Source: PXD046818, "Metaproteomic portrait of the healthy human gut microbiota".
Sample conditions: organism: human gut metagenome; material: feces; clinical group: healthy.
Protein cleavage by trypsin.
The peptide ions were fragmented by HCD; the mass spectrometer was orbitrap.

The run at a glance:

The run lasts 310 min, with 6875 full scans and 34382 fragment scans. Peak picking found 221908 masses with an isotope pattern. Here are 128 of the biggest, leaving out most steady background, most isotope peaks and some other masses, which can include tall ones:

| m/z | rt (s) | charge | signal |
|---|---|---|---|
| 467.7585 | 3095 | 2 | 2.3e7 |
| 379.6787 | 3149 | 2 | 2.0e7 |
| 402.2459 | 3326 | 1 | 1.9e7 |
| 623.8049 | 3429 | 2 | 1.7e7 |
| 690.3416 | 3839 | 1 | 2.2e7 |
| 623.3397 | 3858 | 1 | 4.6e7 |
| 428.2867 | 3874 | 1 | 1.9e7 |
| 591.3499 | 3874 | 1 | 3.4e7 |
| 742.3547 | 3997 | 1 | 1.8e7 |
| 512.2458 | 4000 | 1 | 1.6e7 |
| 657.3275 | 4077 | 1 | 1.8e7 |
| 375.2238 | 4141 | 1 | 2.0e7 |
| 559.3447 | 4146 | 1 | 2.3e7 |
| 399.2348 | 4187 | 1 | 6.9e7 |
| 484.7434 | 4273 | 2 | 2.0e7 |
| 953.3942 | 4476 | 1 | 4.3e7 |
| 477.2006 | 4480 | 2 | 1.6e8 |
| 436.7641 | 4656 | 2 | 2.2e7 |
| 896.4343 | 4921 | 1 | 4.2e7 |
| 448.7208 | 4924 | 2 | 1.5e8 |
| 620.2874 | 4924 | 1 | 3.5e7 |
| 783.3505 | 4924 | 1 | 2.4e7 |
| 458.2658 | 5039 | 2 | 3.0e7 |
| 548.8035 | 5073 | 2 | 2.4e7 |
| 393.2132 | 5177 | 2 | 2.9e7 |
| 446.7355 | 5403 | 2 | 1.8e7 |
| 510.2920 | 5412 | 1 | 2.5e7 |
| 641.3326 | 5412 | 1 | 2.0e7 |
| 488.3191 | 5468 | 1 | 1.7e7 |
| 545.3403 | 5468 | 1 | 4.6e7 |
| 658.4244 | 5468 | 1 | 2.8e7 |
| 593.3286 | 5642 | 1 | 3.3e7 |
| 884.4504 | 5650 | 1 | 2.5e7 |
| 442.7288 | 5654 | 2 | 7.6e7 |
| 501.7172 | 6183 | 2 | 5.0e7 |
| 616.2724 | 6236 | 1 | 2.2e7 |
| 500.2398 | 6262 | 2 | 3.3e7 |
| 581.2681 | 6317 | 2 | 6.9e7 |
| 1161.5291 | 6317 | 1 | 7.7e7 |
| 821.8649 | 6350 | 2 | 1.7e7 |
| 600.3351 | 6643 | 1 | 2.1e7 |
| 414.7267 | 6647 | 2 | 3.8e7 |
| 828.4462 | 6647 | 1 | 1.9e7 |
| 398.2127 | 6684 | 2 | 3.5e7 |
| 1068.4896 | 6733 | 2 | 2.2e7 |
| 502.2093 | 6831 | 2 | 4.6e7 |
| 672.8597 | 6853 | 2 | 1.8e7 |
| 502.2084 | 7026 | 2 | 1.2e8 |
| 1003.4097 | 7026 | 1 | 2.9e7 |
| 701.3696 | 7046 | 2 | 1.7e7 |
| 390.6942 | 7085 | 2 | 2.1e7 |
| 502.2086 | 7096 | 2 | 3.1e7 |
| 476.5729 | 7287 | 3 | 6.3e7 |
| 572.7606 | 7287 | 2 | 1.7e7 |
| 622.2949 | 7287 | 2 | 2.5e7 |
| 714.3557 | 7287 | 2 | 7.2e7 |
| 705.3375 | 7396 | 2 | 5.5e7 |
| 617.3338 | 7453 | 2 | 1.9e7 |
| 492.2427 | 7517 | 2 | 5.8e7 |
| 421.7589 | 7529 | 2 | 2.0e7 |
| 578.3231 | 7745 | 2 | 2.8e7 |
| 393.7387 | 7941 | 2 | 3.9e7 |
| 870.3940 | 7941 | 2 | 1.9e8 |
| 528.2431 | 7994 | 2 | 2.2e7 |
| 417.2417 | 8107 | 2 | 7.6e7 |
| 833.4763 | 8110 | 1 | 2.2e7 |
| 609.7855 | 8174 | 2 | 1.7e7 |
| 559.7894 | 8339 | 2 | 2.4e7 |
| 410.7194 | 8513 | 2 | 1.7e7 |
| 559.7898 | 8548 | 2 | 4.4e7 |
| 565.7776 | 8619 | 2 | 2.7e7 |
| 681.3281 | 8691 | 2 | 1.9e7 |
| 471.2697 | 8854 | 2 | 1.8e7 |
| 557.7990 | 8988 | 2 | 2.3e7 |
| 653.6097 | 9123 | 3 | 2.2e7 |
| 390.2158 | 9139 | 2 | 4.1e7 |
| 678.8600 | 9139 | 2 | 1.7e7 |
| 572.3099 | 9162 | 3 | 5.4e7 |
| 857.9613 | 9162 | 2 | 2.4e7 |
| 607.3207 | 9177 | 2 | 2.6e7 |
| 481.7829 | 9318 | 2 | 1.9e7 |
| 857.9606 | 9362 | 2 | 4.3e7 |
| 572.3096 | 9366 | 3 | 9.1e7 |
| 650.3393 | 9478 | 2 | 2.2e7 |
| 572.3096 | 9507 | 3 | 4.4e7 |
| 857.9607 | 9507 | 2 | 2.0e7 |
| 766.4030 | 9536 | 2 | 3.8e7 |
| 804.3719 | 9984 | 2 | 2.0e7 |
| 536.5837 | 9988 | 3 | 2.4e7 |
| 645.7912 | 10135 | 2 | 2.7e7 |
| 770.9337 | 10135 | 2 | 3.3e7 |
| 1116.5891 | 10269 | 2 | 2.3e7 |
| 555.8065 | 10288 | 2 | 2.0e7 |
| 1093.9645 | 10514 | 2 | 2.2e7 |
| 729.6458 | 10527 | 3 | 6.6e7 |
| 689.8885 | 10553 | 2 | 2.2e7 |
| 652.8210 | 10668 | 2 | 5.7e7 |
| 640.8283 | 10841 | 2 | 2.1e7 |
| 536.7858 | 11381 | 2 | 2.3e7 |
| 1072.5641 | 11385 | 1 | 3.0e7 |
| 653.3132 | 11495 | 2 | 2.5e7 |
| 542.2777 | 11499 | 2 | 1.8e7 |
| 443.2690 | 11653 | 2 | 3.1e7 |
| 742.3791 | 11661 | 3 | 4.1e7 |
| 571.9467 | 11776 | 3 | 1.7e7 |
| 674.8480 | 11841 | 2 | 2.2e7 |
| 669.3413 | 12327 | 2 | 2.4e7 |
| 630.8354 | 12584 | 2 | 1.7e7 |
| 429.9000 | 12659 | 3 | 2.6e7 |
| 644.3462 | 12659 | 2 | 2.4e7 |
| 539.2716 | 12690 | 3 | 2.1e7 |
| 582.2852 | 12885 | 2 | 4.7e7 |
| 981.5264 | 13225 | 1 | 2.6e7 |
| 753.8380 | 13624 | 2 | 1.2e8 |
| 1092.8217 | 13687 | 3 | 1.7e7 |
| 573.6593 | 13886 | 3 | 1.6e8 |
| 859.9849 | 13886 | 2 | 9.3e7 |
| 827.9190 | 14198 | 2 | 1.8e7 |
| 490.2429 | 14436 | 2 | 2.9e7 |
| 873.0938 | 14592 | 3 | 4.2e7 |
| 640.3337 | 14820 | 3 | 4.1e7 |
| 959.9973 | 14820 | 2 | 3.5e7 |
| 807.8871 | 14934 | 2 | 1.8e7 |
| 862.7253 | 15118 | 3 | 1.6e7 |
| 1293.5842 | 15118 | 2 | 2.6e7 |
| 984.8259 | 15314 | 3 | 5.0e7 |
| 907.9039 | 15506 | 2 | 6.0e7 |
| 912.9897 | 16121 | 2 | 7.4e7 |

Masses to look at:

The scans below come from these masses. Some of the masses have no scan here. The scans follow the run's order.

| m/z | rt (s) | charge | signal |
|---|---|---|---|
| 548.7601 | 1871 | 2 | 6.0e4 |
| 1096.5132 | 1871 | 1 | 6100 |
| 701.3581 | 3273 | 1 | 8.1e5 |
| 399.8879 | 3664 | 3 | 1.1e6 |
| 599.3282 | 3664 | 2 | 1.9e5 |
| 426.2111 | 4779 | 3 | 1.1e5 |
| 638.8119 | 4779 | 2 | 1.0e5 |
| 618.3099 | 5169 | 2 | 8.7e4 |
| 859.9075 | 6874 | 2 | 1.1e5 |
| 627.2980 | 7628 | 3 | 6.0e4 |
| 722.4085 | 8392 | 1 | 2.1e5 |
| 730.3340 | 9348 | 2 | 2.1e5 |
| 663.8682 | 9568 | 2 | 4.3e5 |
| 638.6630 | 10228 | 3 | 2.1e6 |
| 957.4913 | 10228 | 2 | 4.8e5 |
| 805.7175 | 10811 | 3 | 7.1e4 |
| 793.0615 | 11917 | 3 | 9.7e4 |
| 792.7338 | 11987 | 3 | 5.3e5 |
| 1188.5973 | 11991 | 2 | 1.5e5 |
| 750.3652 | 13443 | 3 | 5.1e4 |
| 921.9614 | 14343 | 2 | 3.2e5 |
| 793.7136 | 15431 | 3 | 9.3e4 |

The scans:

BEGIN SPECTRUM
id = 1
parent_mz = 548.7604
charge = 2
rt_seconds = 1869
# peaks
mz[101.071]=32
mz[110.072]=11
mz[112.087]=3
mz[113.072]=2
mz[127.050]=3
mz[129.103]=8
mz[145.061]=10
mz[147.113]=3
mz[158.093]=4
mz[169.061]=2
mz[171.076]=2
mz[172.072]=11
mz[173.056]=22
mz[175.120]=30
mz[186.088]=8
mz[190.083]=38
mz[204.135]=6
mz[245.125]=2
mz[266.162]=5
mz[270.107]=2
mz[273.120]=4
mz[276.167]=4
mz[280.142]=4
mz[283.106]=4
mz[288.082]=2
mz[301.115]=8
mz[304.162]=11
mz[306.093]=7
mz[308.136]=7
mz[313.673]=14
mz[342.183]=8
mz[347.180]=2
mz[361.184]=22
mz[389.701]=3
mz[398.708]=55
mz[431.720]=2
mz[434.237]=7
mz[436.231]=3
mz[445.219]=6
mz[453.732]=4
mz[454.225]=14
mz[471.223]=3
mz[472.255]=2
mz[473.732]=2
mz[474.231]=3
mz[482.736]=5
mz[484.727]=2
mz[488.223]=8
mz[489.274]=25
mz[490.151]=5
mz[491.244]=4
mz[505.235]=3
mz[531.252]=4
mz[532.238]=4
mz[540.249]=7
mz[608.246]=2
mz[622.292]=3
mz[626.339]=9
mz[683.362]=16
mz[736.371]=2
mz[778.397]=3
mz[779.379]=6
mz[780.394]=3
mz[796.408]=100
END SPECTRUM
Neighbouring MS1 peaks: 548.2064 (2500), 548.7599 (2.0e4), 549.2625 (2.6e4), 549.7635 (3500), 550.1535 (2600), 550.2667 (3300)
Putative IDs:
#1 DGQP(+15.99)GHKGER | 0.90
Explained peaks: y1 at 175.120, y2 at 304.162, y3 at 361.184, y5 at 626.339, y5^2+ at 313.673, y6 at 683.362, y6^2+ at 342.183, y7 at 796.408, y7^2+ at 398.708, y9^2+ at 491.244, b2 at 173.056, b3 at 301.115, b6 at 608.246, y1-NH3 at 158.093, y4-NH3 at 472.255, y7-H2O at 778.397, y7-NH3 at 779.379, y7-H2O^2+ at 389.701, y8-H2O^2+ at 453.732, y8-NH3^2+ at 454.225, y9-NH3^2+ at 482.736, b3-H2O at 283.106, a2 at 145.061, a3 at 273.120, precursor-NH3^2+ at 540.249, int(P(+15.99)G) at 171.076, int(GQ) at 186.088, int(HK) at 266.162, int(P(+15.99)GH) at 308.136, int(P(+15.99)GHK) at 436.231, int(P(+15.99)GHKGE) at 622.292, imm Q at 101.071, imm H at 110.072, imm R-NH3 at 112.087

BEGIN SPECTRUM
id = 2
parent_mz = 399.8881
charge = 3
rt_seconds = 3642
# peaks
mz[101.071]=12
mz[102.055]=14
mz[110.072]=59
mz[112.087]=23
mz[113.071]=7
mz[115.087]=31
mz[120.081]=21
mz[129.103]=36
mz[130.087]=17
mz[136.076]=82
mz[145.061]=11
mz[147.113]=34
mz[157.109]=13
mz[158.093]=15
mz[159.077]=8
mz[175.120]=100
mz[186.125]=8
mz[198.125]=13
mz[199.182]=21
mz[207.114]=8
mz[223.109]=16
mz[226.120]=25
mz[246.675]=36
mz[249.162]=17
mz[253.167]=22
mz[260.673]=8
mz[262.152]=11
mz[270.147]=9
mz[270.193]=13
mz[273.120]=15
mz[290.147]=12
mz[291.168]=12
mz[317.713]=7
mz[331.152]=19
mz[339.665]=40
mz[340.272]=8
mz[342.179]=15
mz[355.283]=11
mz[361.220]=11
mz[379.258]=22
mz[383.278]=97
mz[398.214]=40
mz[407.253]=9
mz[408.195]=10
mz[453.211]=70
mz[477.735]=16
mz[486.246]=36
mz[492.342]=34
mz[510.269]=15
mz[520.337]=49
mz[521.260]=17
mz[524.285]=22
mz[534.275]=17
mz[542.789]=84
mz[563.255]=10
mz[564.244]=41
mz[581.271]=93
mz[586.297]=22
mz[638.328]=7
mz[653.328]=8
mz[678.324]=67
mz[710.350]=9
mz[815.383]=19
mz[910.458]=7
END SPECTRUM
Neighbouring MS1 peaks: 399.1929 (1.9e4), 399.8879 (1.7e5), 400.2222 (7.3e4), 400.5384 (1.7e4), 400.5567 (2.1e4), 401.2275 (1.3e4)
Putative IDs:
#1 IIRHPQYDR | 0.99
Explained peaks: y1 at 175.120, y2 at 290.147, y3 at 453.211, y4 at 581.271, y5 at 678.324, y5^2+ at 339.665, y6 at 815.383, y6^2+ at 408.195, y7^2+ at 486.246, y8^2+ at 542.789, b3 at 383.278, b4 at 520.337, b4^2+ at 260.673, y1-H2O at 157.109, y1-NH3 at 158.093, y2-NH3 at 273.120, y4-H2O at 563.255, y4-NH3 at 564.244, y5-NH3^2+ at 331.152, y7-NH3^2+ at 477.735, y8-NH3^2+ at 534.275, a2 at 199.182, a3 at 355.283, a4 at 492.342, int(PQ-CO) at 198.125, int(PQ) at 226.120, int(IR) at 270.193, int(IRH) at 407.253, imm Q at 101.071, imm H at 110.072, imm R-NH3 at 112.087, imm Y at 136.076
Further peaks fit a co-eluting peptide: SGEYVSR/2 at m/z 399.19, with b2 at 145.061, y2 at 262.152, y3 at 361.220, y4 at 524.285, y5 at 653.328, y6 at 710.350

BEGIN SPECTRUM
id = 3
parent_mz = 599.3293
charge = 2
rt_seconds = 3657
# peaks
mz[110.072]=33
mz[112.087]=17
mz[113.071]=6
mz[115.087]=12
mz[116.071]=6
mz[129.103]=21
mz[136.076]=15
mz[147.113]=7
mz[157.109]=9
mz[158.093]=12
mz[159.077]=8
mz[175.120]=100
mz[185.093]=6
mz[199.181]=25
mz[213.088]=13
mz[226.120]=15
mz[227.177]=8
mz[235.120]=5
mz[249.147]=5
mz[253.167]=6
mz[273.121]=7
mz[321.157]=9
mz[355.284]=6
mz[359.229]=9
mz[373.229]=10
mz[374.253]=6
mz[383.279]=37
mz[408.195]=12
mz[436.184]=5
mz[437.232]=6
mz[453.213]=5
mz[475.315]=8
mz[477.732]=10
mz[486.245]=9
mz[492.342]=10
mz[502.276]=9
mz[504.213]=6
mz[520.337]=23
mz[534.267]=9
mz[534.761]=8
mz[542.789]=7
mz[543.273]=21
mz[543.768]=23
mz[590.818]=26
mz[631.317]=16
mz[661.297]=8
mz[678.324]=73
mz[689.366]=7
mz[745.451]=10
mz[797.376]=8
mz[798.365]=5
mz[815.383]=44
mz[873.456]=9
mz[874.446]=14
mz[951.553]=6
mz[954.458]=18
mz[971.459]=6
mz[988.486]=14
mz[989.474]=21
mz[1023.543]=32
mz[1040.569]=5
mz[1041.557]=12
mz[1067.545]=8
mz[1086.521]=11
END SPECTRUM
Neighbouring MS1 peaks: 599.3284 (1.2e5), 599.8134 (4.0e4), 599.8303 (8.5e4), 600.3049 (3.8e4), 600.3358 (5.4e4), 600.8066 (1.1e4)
Same neutral mass as scan 2, in a different charge state and at about the same time. Shared peaks include that scan's b4, y1, y3, y5, y6, y6^2+, y7^2+ and y8^2+.
Putative IDs:
#1 IIRHPQYDR | 0.99
Explained peaks: y1 at 175.120, y3 at 453.213, y5 at 678.324, y6 at 815.383, y6^2+ at 408.195, y7^2+ at 486.245, y8^2+ at 542.789, b2 at 227.177, b3 at 383.279, b4 at 520.337, b6 at 745.451, b6^2+ at 373.229, b8 at 1023.543, y1-H2O at 157.109, y1-NH3 at 158.093, y2-NH3 at 273.121, y3-NH3 at 436.184, y5-NH3 at 661.297, y6-H2O at 797.376, y7-NH3 at 954.458, y7-NH3^2+ at 477.732, y8-NH3 at 1067.545, a2 at 199.181, a3 at 355.284, a4 at 492.342, precursor-NH3^2+ at 590.818, int(PQ) at 226.120, int(HP) at 235.120, int(PQYD) at 504.213, imm H at 110.072, imm R-NH3 at 112.087, imm Y at 136.076

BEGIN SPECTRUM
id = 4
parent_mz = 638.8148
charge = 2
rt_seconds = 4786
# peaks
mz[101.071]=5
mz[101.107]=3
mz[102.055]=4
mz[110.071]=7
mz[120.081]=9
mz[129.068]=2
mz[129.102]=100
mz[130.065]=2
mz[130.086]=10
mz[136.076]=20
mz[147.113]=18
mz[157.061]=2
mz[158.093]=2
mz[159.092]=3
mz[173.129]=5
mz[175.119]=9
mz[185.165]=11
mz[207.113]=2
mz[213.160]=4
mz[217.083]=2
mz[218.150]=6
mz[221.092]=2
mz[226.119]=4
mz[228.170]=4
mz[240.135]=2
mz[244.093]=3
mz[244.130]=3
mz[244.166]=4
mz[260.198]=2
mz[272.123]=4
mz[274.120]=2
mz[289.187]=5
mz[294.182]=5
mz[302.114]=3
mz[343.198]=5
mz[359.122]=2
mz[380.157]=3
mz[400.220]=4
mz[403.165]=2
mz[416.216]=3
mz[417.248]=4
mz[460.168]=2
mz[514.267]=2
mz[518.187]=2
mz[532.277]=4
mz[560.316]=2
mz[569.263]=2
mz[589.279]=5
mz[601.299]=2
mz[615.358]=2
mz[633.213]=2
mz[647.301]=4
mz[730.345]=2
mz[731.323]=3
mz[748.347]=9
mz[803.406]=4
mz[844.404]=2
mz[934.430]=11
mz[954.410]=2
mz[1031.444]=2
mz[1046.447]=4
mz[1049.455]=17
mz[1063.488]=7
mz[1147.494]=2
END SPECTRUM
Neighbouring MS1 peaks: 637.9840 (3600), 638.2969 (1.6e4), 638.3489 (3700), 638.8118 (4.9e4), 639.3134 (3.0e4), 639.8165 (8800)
Putative IDs:
#1 VKDWTDDQAAK | 0.99
Explained peaks: y1 at 147.113, y2 at 218.150, y3 at 289.187, y4 at 417.248, y5 at 532.277, y6 at 647.301, y7 at 748.347, y8 at 934.430, y9 at 1049.455, y10^2+ at 589.279, b2 at 228.170, b3 at 343.198, y1-H2O at 129.102, y1-NH3 at 130.086, y4-NH3 at 400.220, y5-H2O at 514.267, y7-H2O at 730.345, y7-NH3 at 731.323, y9-H2O at 1031.444, int(DDQ) at 359.122, int(DWT) at 403.165, int(TDDQ) at 460.168, int(DWTD) at 518.187, imm Q at 101.071, imm K at 101.107, imm W at 159.092

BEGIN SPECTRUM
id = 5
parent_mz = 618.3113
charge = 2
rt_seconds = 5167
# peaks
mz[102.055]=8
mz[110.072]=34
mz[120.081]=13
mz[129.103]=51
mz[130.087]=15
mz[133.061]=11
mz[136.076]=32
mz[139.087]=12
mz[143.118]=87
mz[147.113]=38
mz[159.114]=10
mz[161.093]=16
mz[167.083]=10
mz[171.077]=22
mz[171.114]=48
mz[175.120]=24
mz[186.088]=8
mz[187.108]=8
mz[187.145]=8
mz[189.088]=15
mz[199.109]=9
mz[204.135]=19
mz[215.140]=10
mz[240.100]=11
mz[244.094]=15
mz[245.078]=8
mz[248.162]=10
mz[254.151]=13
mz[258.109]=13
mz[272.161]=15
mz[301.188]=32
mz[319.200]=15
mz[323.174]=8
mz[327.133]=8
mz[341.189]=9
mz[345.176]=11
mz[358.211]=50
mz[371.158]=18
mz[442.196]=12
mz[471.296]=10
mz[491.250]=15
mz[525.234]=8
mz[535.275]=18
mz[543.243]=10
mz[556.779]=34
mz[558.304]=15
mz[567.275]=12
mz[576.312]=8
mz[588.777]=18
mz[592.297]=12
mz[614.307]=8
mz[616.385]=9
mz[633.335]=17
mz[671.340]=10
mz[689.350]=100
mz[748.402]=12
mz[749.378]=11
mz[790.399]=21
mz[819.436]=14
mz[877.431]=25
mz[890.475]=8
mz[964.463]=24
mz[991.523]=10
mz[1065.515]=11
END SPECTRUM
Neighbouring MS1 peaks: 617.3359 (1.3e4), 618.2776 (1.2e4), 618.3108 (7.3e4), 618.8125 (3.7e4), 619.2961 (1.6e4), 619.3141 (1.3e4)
Putative IDs:
#1 GLTSSTPTGDATK | 0.99
Explained peaks: y1 at 147.113, y2 at 248.162, y3 at 319.200, y5 at 491.250, y6 at 592.297, y7 at 689.350, y7^2+ at 345.176, y8 at 790.399, y9 at 877.431, y10 at 964.463, y11 at 1065.515, b2 at 171.114, b3 at 272.161, y1-H2O at 129.103, y1-NH3 at 130.087, y3-H2O at 301.188, y7-H2O at 671.340, b3-H2O at 254.151, a2 at 143.118, int(TS-CO) at 161.093, int(TS-H2O) at 171.077, int(LT-CO) at 187.145, int(TS) at 189.088, int(TP) at 199.109, int(LT) at 215.140, int(GDA) at 244.094, int(PTGD) at 371.158, int(PTGDA) at 442.196, int(PTGDAT) at 543.243

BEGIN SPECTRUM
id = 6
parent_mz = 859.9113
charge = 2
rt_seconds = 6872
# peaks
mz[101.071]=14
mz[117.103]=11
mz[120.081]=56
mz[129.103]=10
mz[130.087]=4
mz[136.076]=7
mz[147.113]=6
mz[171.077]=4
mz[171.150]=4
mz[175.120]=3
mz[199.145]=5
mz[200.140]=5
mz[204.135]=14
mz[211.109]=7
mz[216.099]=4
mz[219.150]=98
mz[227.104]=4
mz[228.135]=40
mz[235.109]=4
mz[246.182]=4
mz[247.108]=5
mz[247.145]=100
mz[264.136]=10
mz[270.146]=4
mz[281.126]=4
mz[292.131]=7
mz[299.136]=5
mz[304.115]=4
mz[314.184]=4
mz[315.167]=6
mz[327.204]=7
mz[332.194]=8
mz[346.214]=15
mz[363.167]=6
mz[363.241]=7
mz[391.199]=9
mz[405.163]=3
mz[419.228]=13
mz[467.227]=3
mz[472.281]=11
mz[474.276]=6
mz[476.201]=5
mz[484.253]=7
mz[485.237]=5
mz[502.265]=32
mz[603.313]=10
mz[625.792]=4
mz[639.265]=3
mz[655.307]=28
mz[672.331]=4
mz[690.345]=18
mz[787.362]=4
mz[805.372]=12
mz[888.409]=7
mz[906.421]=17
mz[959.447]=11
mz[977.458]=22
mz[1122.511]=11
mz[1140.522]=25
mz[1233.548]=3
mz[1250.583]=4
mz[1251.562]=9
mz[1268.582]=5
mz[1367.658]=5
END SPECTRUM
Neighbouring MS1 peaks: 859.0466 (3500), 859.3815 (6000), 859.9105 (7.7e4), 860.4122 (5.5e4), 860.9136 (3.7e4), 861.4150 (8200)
Putative IDs: no reliable match

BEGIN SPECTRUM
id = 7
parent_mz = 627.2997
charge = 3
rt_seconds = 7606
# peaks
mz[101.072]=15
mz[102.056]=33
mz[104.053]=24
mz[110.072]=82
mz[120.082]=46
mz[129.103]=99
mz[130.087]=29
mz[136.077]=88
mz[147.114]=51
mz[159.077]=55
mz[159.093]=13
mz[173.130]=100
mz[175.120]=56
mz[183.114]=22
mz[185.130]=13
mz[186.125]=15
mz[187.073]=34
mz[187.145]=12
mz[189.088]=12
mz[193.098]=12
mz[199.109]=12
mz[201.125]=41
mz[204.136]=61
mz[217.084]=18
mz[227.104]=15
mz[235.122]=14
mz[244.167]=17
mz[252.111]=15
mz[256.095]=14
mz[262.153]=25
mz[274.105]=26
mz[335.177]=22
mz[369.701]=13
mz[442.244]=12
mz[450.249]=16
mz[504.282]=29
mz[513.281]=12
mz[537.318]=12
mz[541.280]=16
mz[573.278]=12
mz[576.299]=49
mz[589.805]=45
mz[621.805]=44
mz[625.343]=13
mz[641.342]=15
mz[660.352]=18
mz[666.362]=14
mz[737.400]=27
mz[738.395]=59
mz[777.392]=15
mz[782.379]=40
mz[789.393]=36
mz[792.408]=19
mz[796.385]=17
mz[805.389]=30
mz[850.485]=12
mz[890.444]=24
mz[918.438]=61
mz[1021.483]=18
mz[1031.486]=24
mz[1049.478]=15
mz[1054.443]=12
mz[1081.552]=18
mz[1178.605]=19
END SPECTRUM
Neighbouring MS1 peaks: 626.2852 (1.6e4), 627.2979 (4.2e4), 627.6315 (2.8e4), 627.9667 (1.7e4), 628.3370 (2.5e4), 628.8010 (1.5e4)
Putative IDs:
#1 DASLNHPPYM(+15.99)PHLESR | 0.99
Explained peaks: y1 at 175.120, y2 at 262.153, y4 at 504.282, y5 at 641.342, y6 at 738.395, y6^2+ at 369.701, y9^2+ at 573.278, y10^2+ at 621.805, b2 at 187.073, b3 at 274.105, y9-CH4SO at 1081.552, y9-CH4SO^2+ at 541.280, y10-CH4SO at 1178.605, y10-CH4SO^2+ at 589.805, b3-H2O at 256.095, a2 at 159.077, imm E at 102.056, imm M at 104.053, imm H at 110.072, imm Y at 136.077

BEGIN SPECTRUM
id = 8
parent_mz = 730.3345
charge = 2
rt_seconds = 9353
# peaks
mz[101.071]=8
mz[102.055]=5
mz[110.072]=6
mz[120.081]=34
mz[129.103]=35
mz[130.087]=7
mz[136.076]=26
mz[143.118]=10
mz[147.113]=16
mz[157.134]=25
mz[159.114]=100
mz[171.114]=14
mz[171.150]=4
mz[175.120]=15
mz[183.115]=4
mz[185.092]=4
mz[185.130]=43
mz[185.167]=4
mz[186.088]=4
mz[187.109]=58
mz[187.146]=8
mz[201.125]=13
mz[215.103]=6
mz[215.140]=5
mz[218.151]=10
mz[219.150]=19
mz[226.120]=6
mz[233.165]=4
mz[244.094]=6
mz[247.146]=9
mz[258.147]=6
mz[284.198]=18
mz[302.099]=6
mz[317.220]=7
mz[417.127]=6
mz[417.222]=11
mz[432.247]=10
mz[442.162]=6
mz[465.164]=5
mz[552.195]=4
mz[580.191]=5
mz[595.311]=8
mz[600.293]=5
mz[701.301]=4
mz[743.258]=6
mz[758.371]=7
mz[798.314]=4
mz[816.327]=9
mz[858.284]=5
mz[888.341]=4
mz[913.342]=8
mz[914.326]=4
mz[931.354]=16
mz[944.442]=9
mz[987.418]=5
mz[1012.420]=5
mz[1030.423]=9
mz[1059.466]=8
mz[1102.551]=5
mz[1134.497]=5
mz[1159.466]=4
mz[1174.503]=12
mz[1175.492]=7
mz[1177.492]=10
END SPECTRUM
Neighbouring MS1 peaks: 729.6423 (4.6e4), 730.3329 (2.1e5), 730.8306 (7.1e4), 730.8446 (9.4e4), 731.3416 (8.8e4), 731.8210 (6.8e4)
Putative IDs: unidentified

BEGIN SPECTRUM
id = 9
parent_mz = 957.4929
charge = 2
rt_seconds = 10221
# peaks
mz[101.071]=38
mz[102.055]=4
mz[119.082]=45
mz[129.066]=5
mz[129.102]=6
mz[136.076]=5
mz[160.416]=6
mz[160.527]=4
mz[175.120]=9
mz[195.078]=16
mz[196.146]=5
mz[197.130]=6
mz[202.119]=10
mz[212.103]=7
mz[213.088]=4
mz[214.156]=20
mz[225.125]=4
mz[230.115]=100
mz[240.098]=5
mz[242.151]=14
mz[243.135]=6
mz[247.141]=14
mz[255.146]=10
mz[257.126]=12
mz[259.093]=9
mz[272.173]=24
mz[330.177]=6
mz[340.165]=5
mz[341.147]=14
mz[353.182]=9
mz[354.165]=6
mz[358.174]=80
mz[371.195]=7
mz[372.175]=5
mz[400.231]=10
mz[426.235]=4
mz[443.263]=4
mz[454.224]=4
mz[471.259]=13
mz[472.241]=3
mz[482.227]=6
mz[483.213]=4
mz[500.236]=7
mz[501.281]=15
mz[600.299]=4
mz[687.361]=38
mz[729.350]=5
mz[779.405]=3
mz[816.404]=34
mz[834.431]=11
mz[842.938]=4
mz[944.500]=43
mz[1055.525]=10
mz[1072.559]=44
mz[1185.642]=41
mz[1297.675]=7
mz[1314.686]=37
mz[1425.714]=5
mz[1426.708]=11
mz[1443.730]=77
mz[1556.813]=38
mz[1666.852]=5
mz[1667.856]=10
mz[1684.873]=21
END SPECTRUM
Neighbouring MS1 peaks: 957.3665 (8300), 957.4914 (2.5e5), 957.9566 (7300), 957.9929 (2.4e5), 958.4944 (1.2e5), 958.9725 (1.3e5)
Putative IDs:
#1 TQQIEELQKEWTQPR | 0.99
Explained peaks: y1 at 175.120, y2 at 272.173, y3 at 400.231, y4 at 501.281, y5 at 687.361, y6 at 816.404, y7 at 944.500, y8 at 1072.559, y9 at 1185.642, y10 at 1314.686, y11 at 1443.730, y12 at 1556.813, y13 at 1684.873, y13^2+ at 842.938, b2 at 230.115, b3 at 358.174, b4 at 471.259, b5 at 600.299, b6 at 729.350, y2-NH3 at 255.146, y8-NH3 at 1055.525, y11-H2O at 1425.714, y11-NH3 at 1426.708, y13-H2O at 1666.852, y13-NH3 at 1667.856, y13-NH3^2+ at 834.431, b2-H2O at 212.103, b2-NH3 at 213.088, b3-H2O at 340.165, b3-NH3 at 341.147, a2 at 202.119, a3 at 330.177, a4 at 443.263, int(QI-CO) at 214.156, int(IE-H2O) at 225.125, int(QI) at 242.151, int(IE) at 243.135, int(QQ) at 257.126, int(EE) at 259.093, int(QIE-H2O) at 353.182, int(IEE-H2O) at 354.165, int(QIE) at 371.195, int(IEE) at 372.175, int(QIEE) at 500.236, imm Q at 101.071, imm E at 102.055

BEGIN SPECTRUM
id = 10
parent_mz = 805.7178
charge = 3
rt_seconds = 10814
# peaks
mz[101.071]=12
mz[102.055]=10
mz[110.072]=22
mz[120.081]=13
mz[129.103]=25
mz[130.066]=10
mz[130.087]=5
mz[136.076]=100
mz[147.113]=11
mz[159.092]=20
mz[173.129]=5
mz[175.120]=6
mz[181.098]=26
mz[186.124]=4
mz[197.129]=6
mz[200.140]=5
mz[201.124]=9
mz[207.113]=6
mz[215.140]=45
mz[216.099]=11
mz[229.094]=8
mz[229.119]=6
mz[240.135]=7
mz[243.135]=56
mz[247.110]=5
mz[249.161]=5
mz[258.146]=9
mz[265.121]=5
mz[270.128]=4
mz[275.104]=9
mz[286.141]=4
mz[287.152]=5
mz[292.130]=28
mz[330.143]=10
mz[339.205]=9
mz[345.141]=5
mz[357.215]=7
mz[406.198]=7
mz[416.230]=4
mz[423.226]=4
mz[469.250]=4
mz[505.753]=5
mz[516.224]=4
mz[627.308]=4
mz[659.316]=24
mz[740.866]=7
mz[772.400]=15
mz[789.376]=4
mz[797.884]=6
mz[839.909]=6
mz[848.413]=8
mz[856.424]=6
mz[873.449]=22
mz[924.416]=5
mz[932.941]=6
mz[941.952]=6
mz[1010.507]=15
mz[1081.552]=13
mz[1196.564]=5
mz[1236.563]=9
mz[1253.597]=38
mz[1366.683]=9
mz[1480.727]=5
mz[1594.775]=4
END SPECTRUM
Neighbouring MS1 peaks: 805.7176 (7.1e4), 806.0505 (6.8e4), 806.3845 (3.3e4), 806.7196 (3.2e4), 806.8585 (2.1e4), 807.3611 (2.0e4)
Putative IDs:
#1 LEYQWTNNIGDAHTIGTRPDN | 0.99
Explained peaks: y3 at 345.141, y6 at 659.316, y7 at 772.400, y8 at 873.449, y9 at 1010.507, y9^2+ at 505.753, y10 at 1081.552, y11 at 1196.564, y12 at 1253.597, y12^2+ at 627.308, y13 at 1366.683, y14 at 1480.727, y14^2+ at 740.866, y15 at 1594.775, y15^2+ at 797.884, y16^2+ at 848.413, b2 at 243.135, b3 at 406.198, y8-NH3 at 856.424, y12-NH3 at 1236.563, y15-NH3^2+ at 789.376, y17-NH3^2+ at 932.941, a2 at 215.140, int(TN) at 216.099, int(NN) at 229.094, int(IGD) at 286.141, int(YQ) at 292.130, int(TNN) at 330.143, int(WTNN) at 516.224, imm Q at 101.071, imm E at 102.055, imm H at 110.072, imm Y at 136.076, imm W at 159.092

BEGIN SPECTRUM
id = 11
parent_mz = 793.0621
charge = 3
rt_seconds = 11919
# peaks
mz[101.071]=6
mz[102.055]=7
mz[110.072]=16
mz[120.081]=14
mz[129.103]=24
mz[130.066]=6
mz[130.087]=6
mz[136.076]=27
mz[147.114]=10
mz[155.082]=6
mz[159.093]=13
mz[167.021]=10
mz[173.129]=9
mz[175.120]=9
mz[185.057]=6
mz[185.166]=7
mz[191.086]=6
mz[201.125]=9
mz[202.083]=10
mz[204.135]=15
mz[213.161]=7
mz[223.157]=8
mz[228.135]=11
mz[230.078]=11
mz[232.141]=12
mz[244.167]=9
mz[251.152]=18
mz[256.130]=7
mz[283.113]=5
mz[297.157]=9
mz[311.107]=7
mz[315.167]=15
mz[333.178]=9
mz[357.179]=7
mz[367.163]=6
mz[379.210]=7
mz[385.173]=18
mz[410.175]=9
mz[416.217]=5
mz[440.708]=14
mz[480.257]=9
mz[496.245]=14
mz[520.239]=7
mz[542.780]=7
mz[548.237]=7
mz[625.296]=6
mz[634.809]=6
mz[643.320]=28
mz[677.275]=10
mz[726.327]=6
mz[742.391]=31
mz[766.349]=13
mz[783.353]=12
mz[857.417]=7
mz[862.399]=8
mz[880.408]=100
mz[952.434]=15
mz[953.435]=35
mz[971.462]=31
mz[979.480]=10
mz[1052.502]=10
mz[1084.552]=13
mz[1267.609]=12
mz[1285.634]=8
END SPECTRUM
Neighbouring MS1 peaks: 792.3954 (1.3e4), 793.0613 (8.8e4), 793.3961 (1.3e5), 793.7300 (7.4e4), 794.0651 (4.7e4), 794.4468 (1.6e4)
Putative IDs:
#1 HLQTYVN(+0.98)NLNSLVPGTEYEGK | 0.95
#2 HLQTYVNN(+0.98)LNSLVPGTEYEGK | 0.05
The peaks do not settle the modification site.
Explained peaks (first sequence): y1 at 147.114, y2 at 204.135, y3 at 333.178, y4 at 496.245, y6 at 726.327, y7 at 783.353, y8 at 880.408, y8^2+ at 440.708, y9 at 979.480, b2 at 251.152, b3 at 379.210, b4 at 480.257, b5 at 643.320, b6 at 742.391, b7 at 857.417, b8 at 971.462, b9 at 1084.552, b9^2+ at 542.780, b11 at 1285.634, y1-H2O at 129.103, y1-NH3 at 130.087, y3-H2O at 315.167, y8-H2O at 862.399, b11-H2O at 1267.609, b11-NH3^2+ at 634.809, a2 at 223.157, int(PG) at 155.082, int(SL-CO) at 173.129, int(LV-CO) at 185.166, int(SL) at 201.125, int(NS) at 202.083, int(LV) at 213.161, int(NL) at 228.135, int(N(+0.98)N) at 230.078, int(PGT) at 256.130, int(PGTE) at 385.173, int(PGTEY) at 548.237, imm Q at 101.071, imm E at 102.055, imm H at 110.072, imm Y at 136.076

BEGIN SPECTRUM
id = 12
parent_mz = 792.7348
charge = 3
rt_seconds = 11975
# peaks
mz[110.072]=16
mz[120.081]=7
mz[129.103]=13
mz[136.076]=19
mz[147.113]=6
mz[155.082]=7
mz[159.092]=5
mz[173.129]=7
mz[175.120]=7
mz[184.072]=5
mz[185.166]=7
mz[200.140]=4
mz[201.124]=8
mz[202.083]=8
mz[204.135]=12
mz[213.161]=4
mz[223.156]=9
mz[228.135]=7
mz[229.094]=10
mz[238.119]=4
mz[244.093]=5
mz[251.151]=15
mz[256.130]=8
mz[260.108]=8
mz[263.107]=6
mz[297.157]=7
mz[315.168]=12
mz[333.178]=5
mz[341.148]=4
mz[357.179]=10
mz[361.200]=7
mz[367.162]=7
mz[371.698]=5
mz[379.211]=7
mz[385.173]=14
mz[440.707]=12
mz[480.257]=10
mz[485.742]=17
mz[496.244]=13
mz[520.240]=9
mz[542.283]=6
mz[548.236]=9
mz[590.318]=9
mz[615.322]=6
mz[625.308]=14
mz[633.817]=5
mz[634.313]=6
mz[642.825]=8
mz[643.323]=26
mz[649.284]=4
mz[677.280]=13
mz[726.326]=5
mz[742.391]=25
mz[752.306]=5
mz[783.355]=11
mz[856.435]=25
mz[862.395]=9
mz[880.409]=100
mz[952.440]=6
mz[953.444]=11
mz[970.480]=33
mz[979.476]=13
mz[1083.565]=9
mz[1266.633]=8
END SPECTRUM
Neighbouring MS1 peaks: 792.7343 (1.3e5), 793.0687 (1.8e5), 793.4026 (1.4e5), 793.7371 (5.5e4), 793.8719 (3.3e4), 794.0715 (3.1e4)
Relative to scan 11, the neutral mass is about 0.98 Da lighter. The peaks in common include scan 11's y2, y3, y4, y6, y7, y8, y8^2+ and y9. Moved by the same mass, divided by the ion's charge: that scan's b7 to 856.435, b8 to 970.480, b9 to 1083.565, b9^2+ to 542.283.
Putative IDs:
#1 HLQTYVNNLNSLVPGTEYEGK | 0.99
Explained peaks: y1 at 147.113, y2 at 204.135, y3 at 333.178, y4 at 496.244, y6 at 726.326, y7 at 783.355, y8 at 880.409, y8^2+ at 440.707, y9 at 979.476, b2 at 251.151, b3 at 379.211, b4 at 480.257, b5 at 643.323, b6 at 742.391, b6^2+ at 371.698, b7 at 856.435, b8 at 970.480, b8^2+ at 485.742, b9 at 1083.565, b9^2+ at 542.283, b11^2+ at 642.825, y1-H2O at 129.103, y3-H2O at 315.168, y8-H2O at 862.395, b3-H2O at 361.200, b5-H2O at 625.308, b8-NH3 at 953.444, b11-H2O at 1266.633, b11-H2O^2+ at 633.817, b11-NH3^2+ at 634.313, a2 at 223.156, int(PG) at 155.082, int(SL-CO) at 173.129, int(NS-H2O) at 184.072, int(LV-CO) at 185.166, int(NL-CO) at 200.140, int(SL) at 201.124, int(NS) at 202.083, int(LV) at 213.161, int(NL) at 228.135, int(NN) at 229.094, int(PGT-H2O) at 238.119, int(PGT) at 256.130, int(PGTE) at 385.173, int(PGTEY) at 548.236, int(PGTEYE) at 677.280, imm H at 110.072, imm Y at 136.076

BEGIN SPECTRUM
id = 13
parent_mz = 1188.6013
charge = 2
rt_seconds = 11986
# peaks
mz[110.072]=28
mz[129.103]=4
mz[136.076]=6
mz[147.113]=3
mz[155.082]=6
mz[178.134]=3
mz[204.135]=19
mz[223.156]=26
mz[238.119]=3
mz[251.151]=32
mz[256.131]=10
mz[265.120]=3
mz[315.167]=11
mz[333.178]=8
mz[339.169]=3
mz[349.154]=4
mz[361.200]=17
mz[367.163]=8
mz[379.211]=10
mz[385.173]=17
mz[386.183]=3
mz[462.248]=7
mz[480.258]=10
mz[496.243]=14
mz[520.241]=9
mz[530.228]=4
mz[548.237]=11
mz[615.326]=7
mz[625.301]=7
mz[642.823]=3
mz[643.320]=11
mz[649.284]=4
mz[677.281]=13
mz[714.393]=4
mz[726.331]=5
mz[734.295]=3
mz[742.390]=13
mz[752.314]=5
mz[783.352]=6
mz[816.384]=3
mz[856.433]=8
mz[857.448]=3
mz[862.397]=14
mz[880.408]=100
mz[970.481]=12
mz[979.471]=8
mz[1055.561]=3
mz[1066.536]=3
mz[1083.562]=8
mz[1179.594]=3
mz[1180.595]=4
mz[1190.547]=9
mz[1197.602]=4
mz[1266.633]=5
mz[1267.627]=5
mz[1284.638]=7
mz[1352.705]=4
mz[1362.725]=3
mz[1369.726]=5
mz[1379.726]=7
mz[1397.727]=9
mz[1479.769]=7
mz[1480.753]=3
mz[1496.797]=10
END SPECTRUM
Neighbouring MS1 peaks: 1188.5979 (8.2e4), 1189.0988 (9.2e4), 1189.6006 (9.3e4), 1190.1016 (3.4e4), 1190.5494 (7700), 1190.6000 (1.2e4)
Same neutral mass as scan 12, at another charge and at about the same time. Recurring here: that scan's y1, y2, y3, y4, y6, y7, y8 and y9.
Putative IDs:
#1 HLQTYVNNLNSLVPGTEYEGK | 0.99
Explained peaks: y1 at 147.113, y2 at 204.135, y3 at 333.178, y4 at 496.243, y6 at 726.331, y7 at 783.352, y8 at 880.408, y9 at 979.471, y11 at 1179.594, b2 at 251.151, b3 at 379.211, b4 at 480.258, b5 at 643.320, b6 at 742.390, b7 at 856.433, b8 at 970.481, b9 at 1083.562, b10 at 1197.602, b11 at 1284.638, b11^2+ at 642.823, b12 at 1397.727, b13 at 1496.797, y1-H2O at 129.103, y3-H2O at 315.167, y8-H2O at 862.397, b3-H2O at 361.200, b4-H2O at 462.248, b9-NH3 at 1066.536, b11-H2O at 1266.633, b13-NH3 at 1479.769, a2 at 223.156, a5 at 615.326, a6 at 714.393, a9 at 1055.561, a12 at 1369.726, int(PG) at 155.082, int(PGT-H2O) at 238.119, int(PGT) at 256.131, int(TY) at 265.120, int(PGTE) at 385.173, int(PGTEY) at 548.237, int(PGTEYE) at 677.281, imm H at 110.072, imm Y at 136.076, y11 M+1 at 1180.595, b11-H2O M+1 at 1267.627

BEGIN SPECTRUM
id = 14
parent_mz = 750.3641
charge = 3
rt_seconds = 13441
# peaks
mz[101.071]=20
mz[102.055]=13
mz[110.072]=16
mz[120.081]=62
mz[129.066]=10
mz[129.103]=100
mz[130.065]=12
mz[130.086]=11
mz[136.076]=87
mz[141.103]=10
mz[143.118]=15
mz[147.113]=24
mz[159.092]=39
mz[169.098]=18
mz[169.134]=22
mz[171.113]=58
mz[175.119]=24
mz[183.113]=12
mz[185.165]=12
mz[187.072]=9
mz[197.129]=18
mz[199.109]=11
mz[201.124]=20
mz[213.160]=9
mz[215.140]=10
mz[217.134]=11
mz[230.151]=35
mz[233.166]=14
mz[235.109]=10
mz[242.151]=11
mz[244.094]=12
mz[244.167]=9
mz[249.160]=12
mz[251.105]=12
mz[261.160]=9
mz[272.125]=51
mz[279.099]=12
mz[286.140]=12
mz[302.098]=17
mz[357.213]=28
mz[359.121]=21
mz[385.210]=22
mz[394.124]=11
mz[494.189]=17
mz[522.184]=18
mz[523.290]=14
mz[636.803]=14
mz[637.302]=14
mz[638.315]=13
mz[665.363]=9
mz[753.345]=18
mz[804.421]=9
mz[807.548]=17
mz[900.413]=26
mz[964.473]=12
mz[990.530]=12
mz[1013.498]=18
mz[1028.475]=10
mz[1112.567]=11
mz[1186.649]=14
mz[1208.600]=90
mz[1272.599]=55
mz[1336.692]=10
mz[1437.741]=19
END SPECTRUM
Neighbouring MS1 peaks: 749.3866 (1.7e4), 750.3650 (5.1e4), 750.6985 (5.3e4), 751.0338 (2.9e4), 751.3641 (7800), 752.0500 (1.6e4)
Putative IDs:
#1 IGADDYITKPFSM(+15.99)EELTFR | 0.90
Explained peaks: y1 at 175.119, y5 at 665.363, y8 at 1028.475, y10 at 1272.599, y10^2+ at 636.803, b2 at 171.113, b3 at 242.151, y8-CH4SO at 964.473, y10-CH4SO at 1208.600, y11-CH4SO at 1336.692, y12-CH4SO at 1437.741, a2 at 143.118, int(GAD) at 244.094, int(ADD) at 302.098, int(GADD) at 359.121, int(DDY) at 394.124, imm E at 102.055, imm F at 120.081, imm Y at 136.076, y10^2+ M+1 at 637.302

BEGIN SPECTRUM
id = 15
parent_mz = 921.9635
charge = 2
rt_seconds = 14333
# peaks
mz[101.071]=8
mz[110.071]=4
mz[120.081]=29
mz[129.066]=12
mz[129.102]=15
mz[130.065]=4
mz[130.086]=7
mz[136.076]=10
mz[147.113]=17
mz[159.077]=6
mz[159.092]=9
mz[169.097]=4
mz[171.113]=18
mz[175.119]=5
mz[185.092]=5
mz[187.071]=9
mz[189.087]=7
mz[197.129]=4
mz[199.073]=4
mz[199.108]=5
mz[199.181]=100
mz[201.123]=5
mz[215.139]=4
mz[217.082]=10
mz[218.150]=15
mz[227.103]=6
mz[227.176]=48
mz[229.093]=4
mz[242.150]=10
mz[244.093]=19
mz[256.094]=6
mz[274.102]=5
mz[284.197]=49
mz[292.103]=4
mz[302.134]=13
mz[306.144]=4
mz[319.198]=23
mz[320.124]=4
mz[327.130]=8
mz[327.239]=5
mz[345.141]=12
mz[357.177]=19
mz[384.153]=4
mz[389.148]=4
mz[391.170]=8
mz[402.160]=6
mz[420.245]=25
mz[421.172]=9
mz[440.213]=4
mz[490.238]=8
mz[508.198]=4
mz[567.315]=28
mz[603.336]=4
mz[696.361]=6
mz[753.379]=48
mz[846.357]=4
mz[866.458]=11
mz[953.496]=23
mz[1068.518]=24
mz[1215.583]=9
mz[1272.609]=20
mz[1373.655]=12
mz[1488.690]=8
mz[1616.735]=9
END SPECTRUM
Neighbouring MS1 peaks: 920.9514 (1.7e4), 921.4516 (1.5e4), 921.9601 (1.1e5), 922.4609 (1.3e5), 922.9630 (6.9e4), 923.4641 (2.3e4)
Putative IDs:
#1 LLGADTGFDSIGEFTTAK | 0.99
Explained peaks: y1 at 147.113, y2 at 218.150, y3 at 319.198, y4 at 420.245, y5 at 567.315, y6 at 696.361, y7 at 753.379, y8 at 866.458, y9 at 953.496, y10 at 1068.518, y11 at 1215.583, y12 at 1272.609, y13 at 1373.655, y14 at 1488.690, y16 at 1616.735, b2 at 227.176, b3 at 284.197, y1-H2O at 129.102, y1-NH3 at 130.086, y2-NH3 at 201.123, a2 at 199.181, int(GA-CO) at 101.071, int(GA) at 129.066, int(TG) at 159.077, int(LG) at 171.113, int(AD) at 187.071, int(DT-CO) at 189.087, int(DT-H2O) at 199.073, int(DT) at 217.082, int(LGA) at 242.150, int(GAD) at 244.093, int(DTG-H2O) at 256.094, int(DTG) at 274.102, int(TGF) at 306.144, int(GFD) at 320.124, int(GADT) at 345.141, int(LGAD) at 357.177, int(DTGF) at 421.172, imm F at 120.081

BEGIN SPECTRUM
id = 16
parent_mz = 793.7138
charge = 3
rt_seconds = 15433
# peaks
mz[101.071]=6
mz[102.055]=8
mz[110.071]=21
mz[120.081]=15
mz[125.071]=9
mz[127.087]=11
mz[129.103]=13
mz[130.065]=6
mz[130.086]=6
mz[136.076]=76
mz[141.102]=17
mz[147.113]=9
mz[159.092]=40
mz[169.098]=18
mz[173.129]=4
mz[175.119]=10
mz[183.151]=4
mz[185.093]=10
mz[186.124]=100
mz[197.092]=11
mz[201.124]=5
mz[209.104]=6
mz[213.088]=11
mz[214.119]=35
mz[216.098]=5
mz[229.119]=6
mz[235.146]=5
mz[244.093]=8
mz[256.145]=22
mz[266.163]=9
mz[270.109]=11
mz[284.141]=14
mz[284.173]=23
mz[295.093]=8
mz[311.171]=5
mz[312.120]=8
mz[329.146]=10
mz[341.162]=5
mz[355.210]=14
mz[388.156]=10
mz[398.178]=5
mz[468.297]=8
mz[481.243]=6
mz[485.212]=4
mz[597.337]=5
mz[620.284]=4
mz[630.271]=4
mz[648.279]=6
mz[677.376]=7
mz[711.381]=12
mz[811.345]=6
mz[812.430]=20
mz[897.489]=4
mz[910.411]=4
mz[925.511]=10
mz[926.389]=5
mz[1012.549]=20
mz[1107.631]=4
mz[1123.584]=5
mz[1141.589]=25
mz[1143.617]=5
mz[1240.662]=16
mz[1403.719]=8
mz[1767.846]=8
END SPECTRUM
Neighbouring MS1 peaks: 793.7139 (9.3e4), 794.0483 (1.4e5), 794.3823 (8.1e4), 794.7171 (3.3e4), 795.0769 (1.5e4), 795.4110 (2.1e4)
Putative IDs: unknown

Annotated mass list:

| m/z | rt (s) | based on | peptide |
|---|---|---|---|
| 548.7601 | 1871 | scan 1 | DGQP(+15.99)GHKGER |
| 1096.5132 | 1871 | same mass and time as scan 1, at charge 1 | DGQP(+15.99)GHKGER |
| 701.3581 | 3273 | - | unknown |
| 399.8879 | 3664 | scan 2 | IIRHPQYDR |
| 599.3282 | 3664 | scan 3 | IIRHPQYDR |
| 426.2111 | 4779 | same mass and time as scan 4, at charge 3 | VKDWTDDQAAK |
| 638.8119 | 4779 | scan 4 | VKDWTDDQAAK |
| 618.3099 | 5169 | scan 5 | GLTSSTPTGDATK |
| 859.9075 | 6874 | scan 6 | unknown |
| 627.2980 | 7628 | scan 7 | DASLNHPPYM(+15.99)PHLESR |
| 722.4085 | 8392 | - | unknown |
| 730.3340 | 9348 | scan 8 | unknown |
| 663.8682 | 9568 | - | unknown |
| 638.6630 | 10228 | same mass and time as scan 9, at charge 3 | TQQIEELQKEWTQPR |
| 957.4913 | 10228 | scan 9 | TQQIEELQKEWTQPR |
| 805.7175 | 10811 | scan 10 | LEYQWTNNIGDAHTIGTRPDN |
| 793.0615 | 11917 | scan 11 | HLQTYVN(+0.98)NLNSLVPGTEYEGK (site uncertain) |
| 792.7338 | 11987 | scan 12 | HLQTYVNNLNSLVPGTEYEGK |
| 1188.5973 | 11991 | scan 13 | HLQTYVNNLNSLVPGTEYEGK |
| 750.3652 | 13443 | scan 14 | IGADDYITKPFSM(+15.99)EELTFR |
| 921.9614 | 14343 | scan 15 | LLGADTGFDSIGEFTTAK |
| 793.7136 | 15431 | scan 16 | unknown |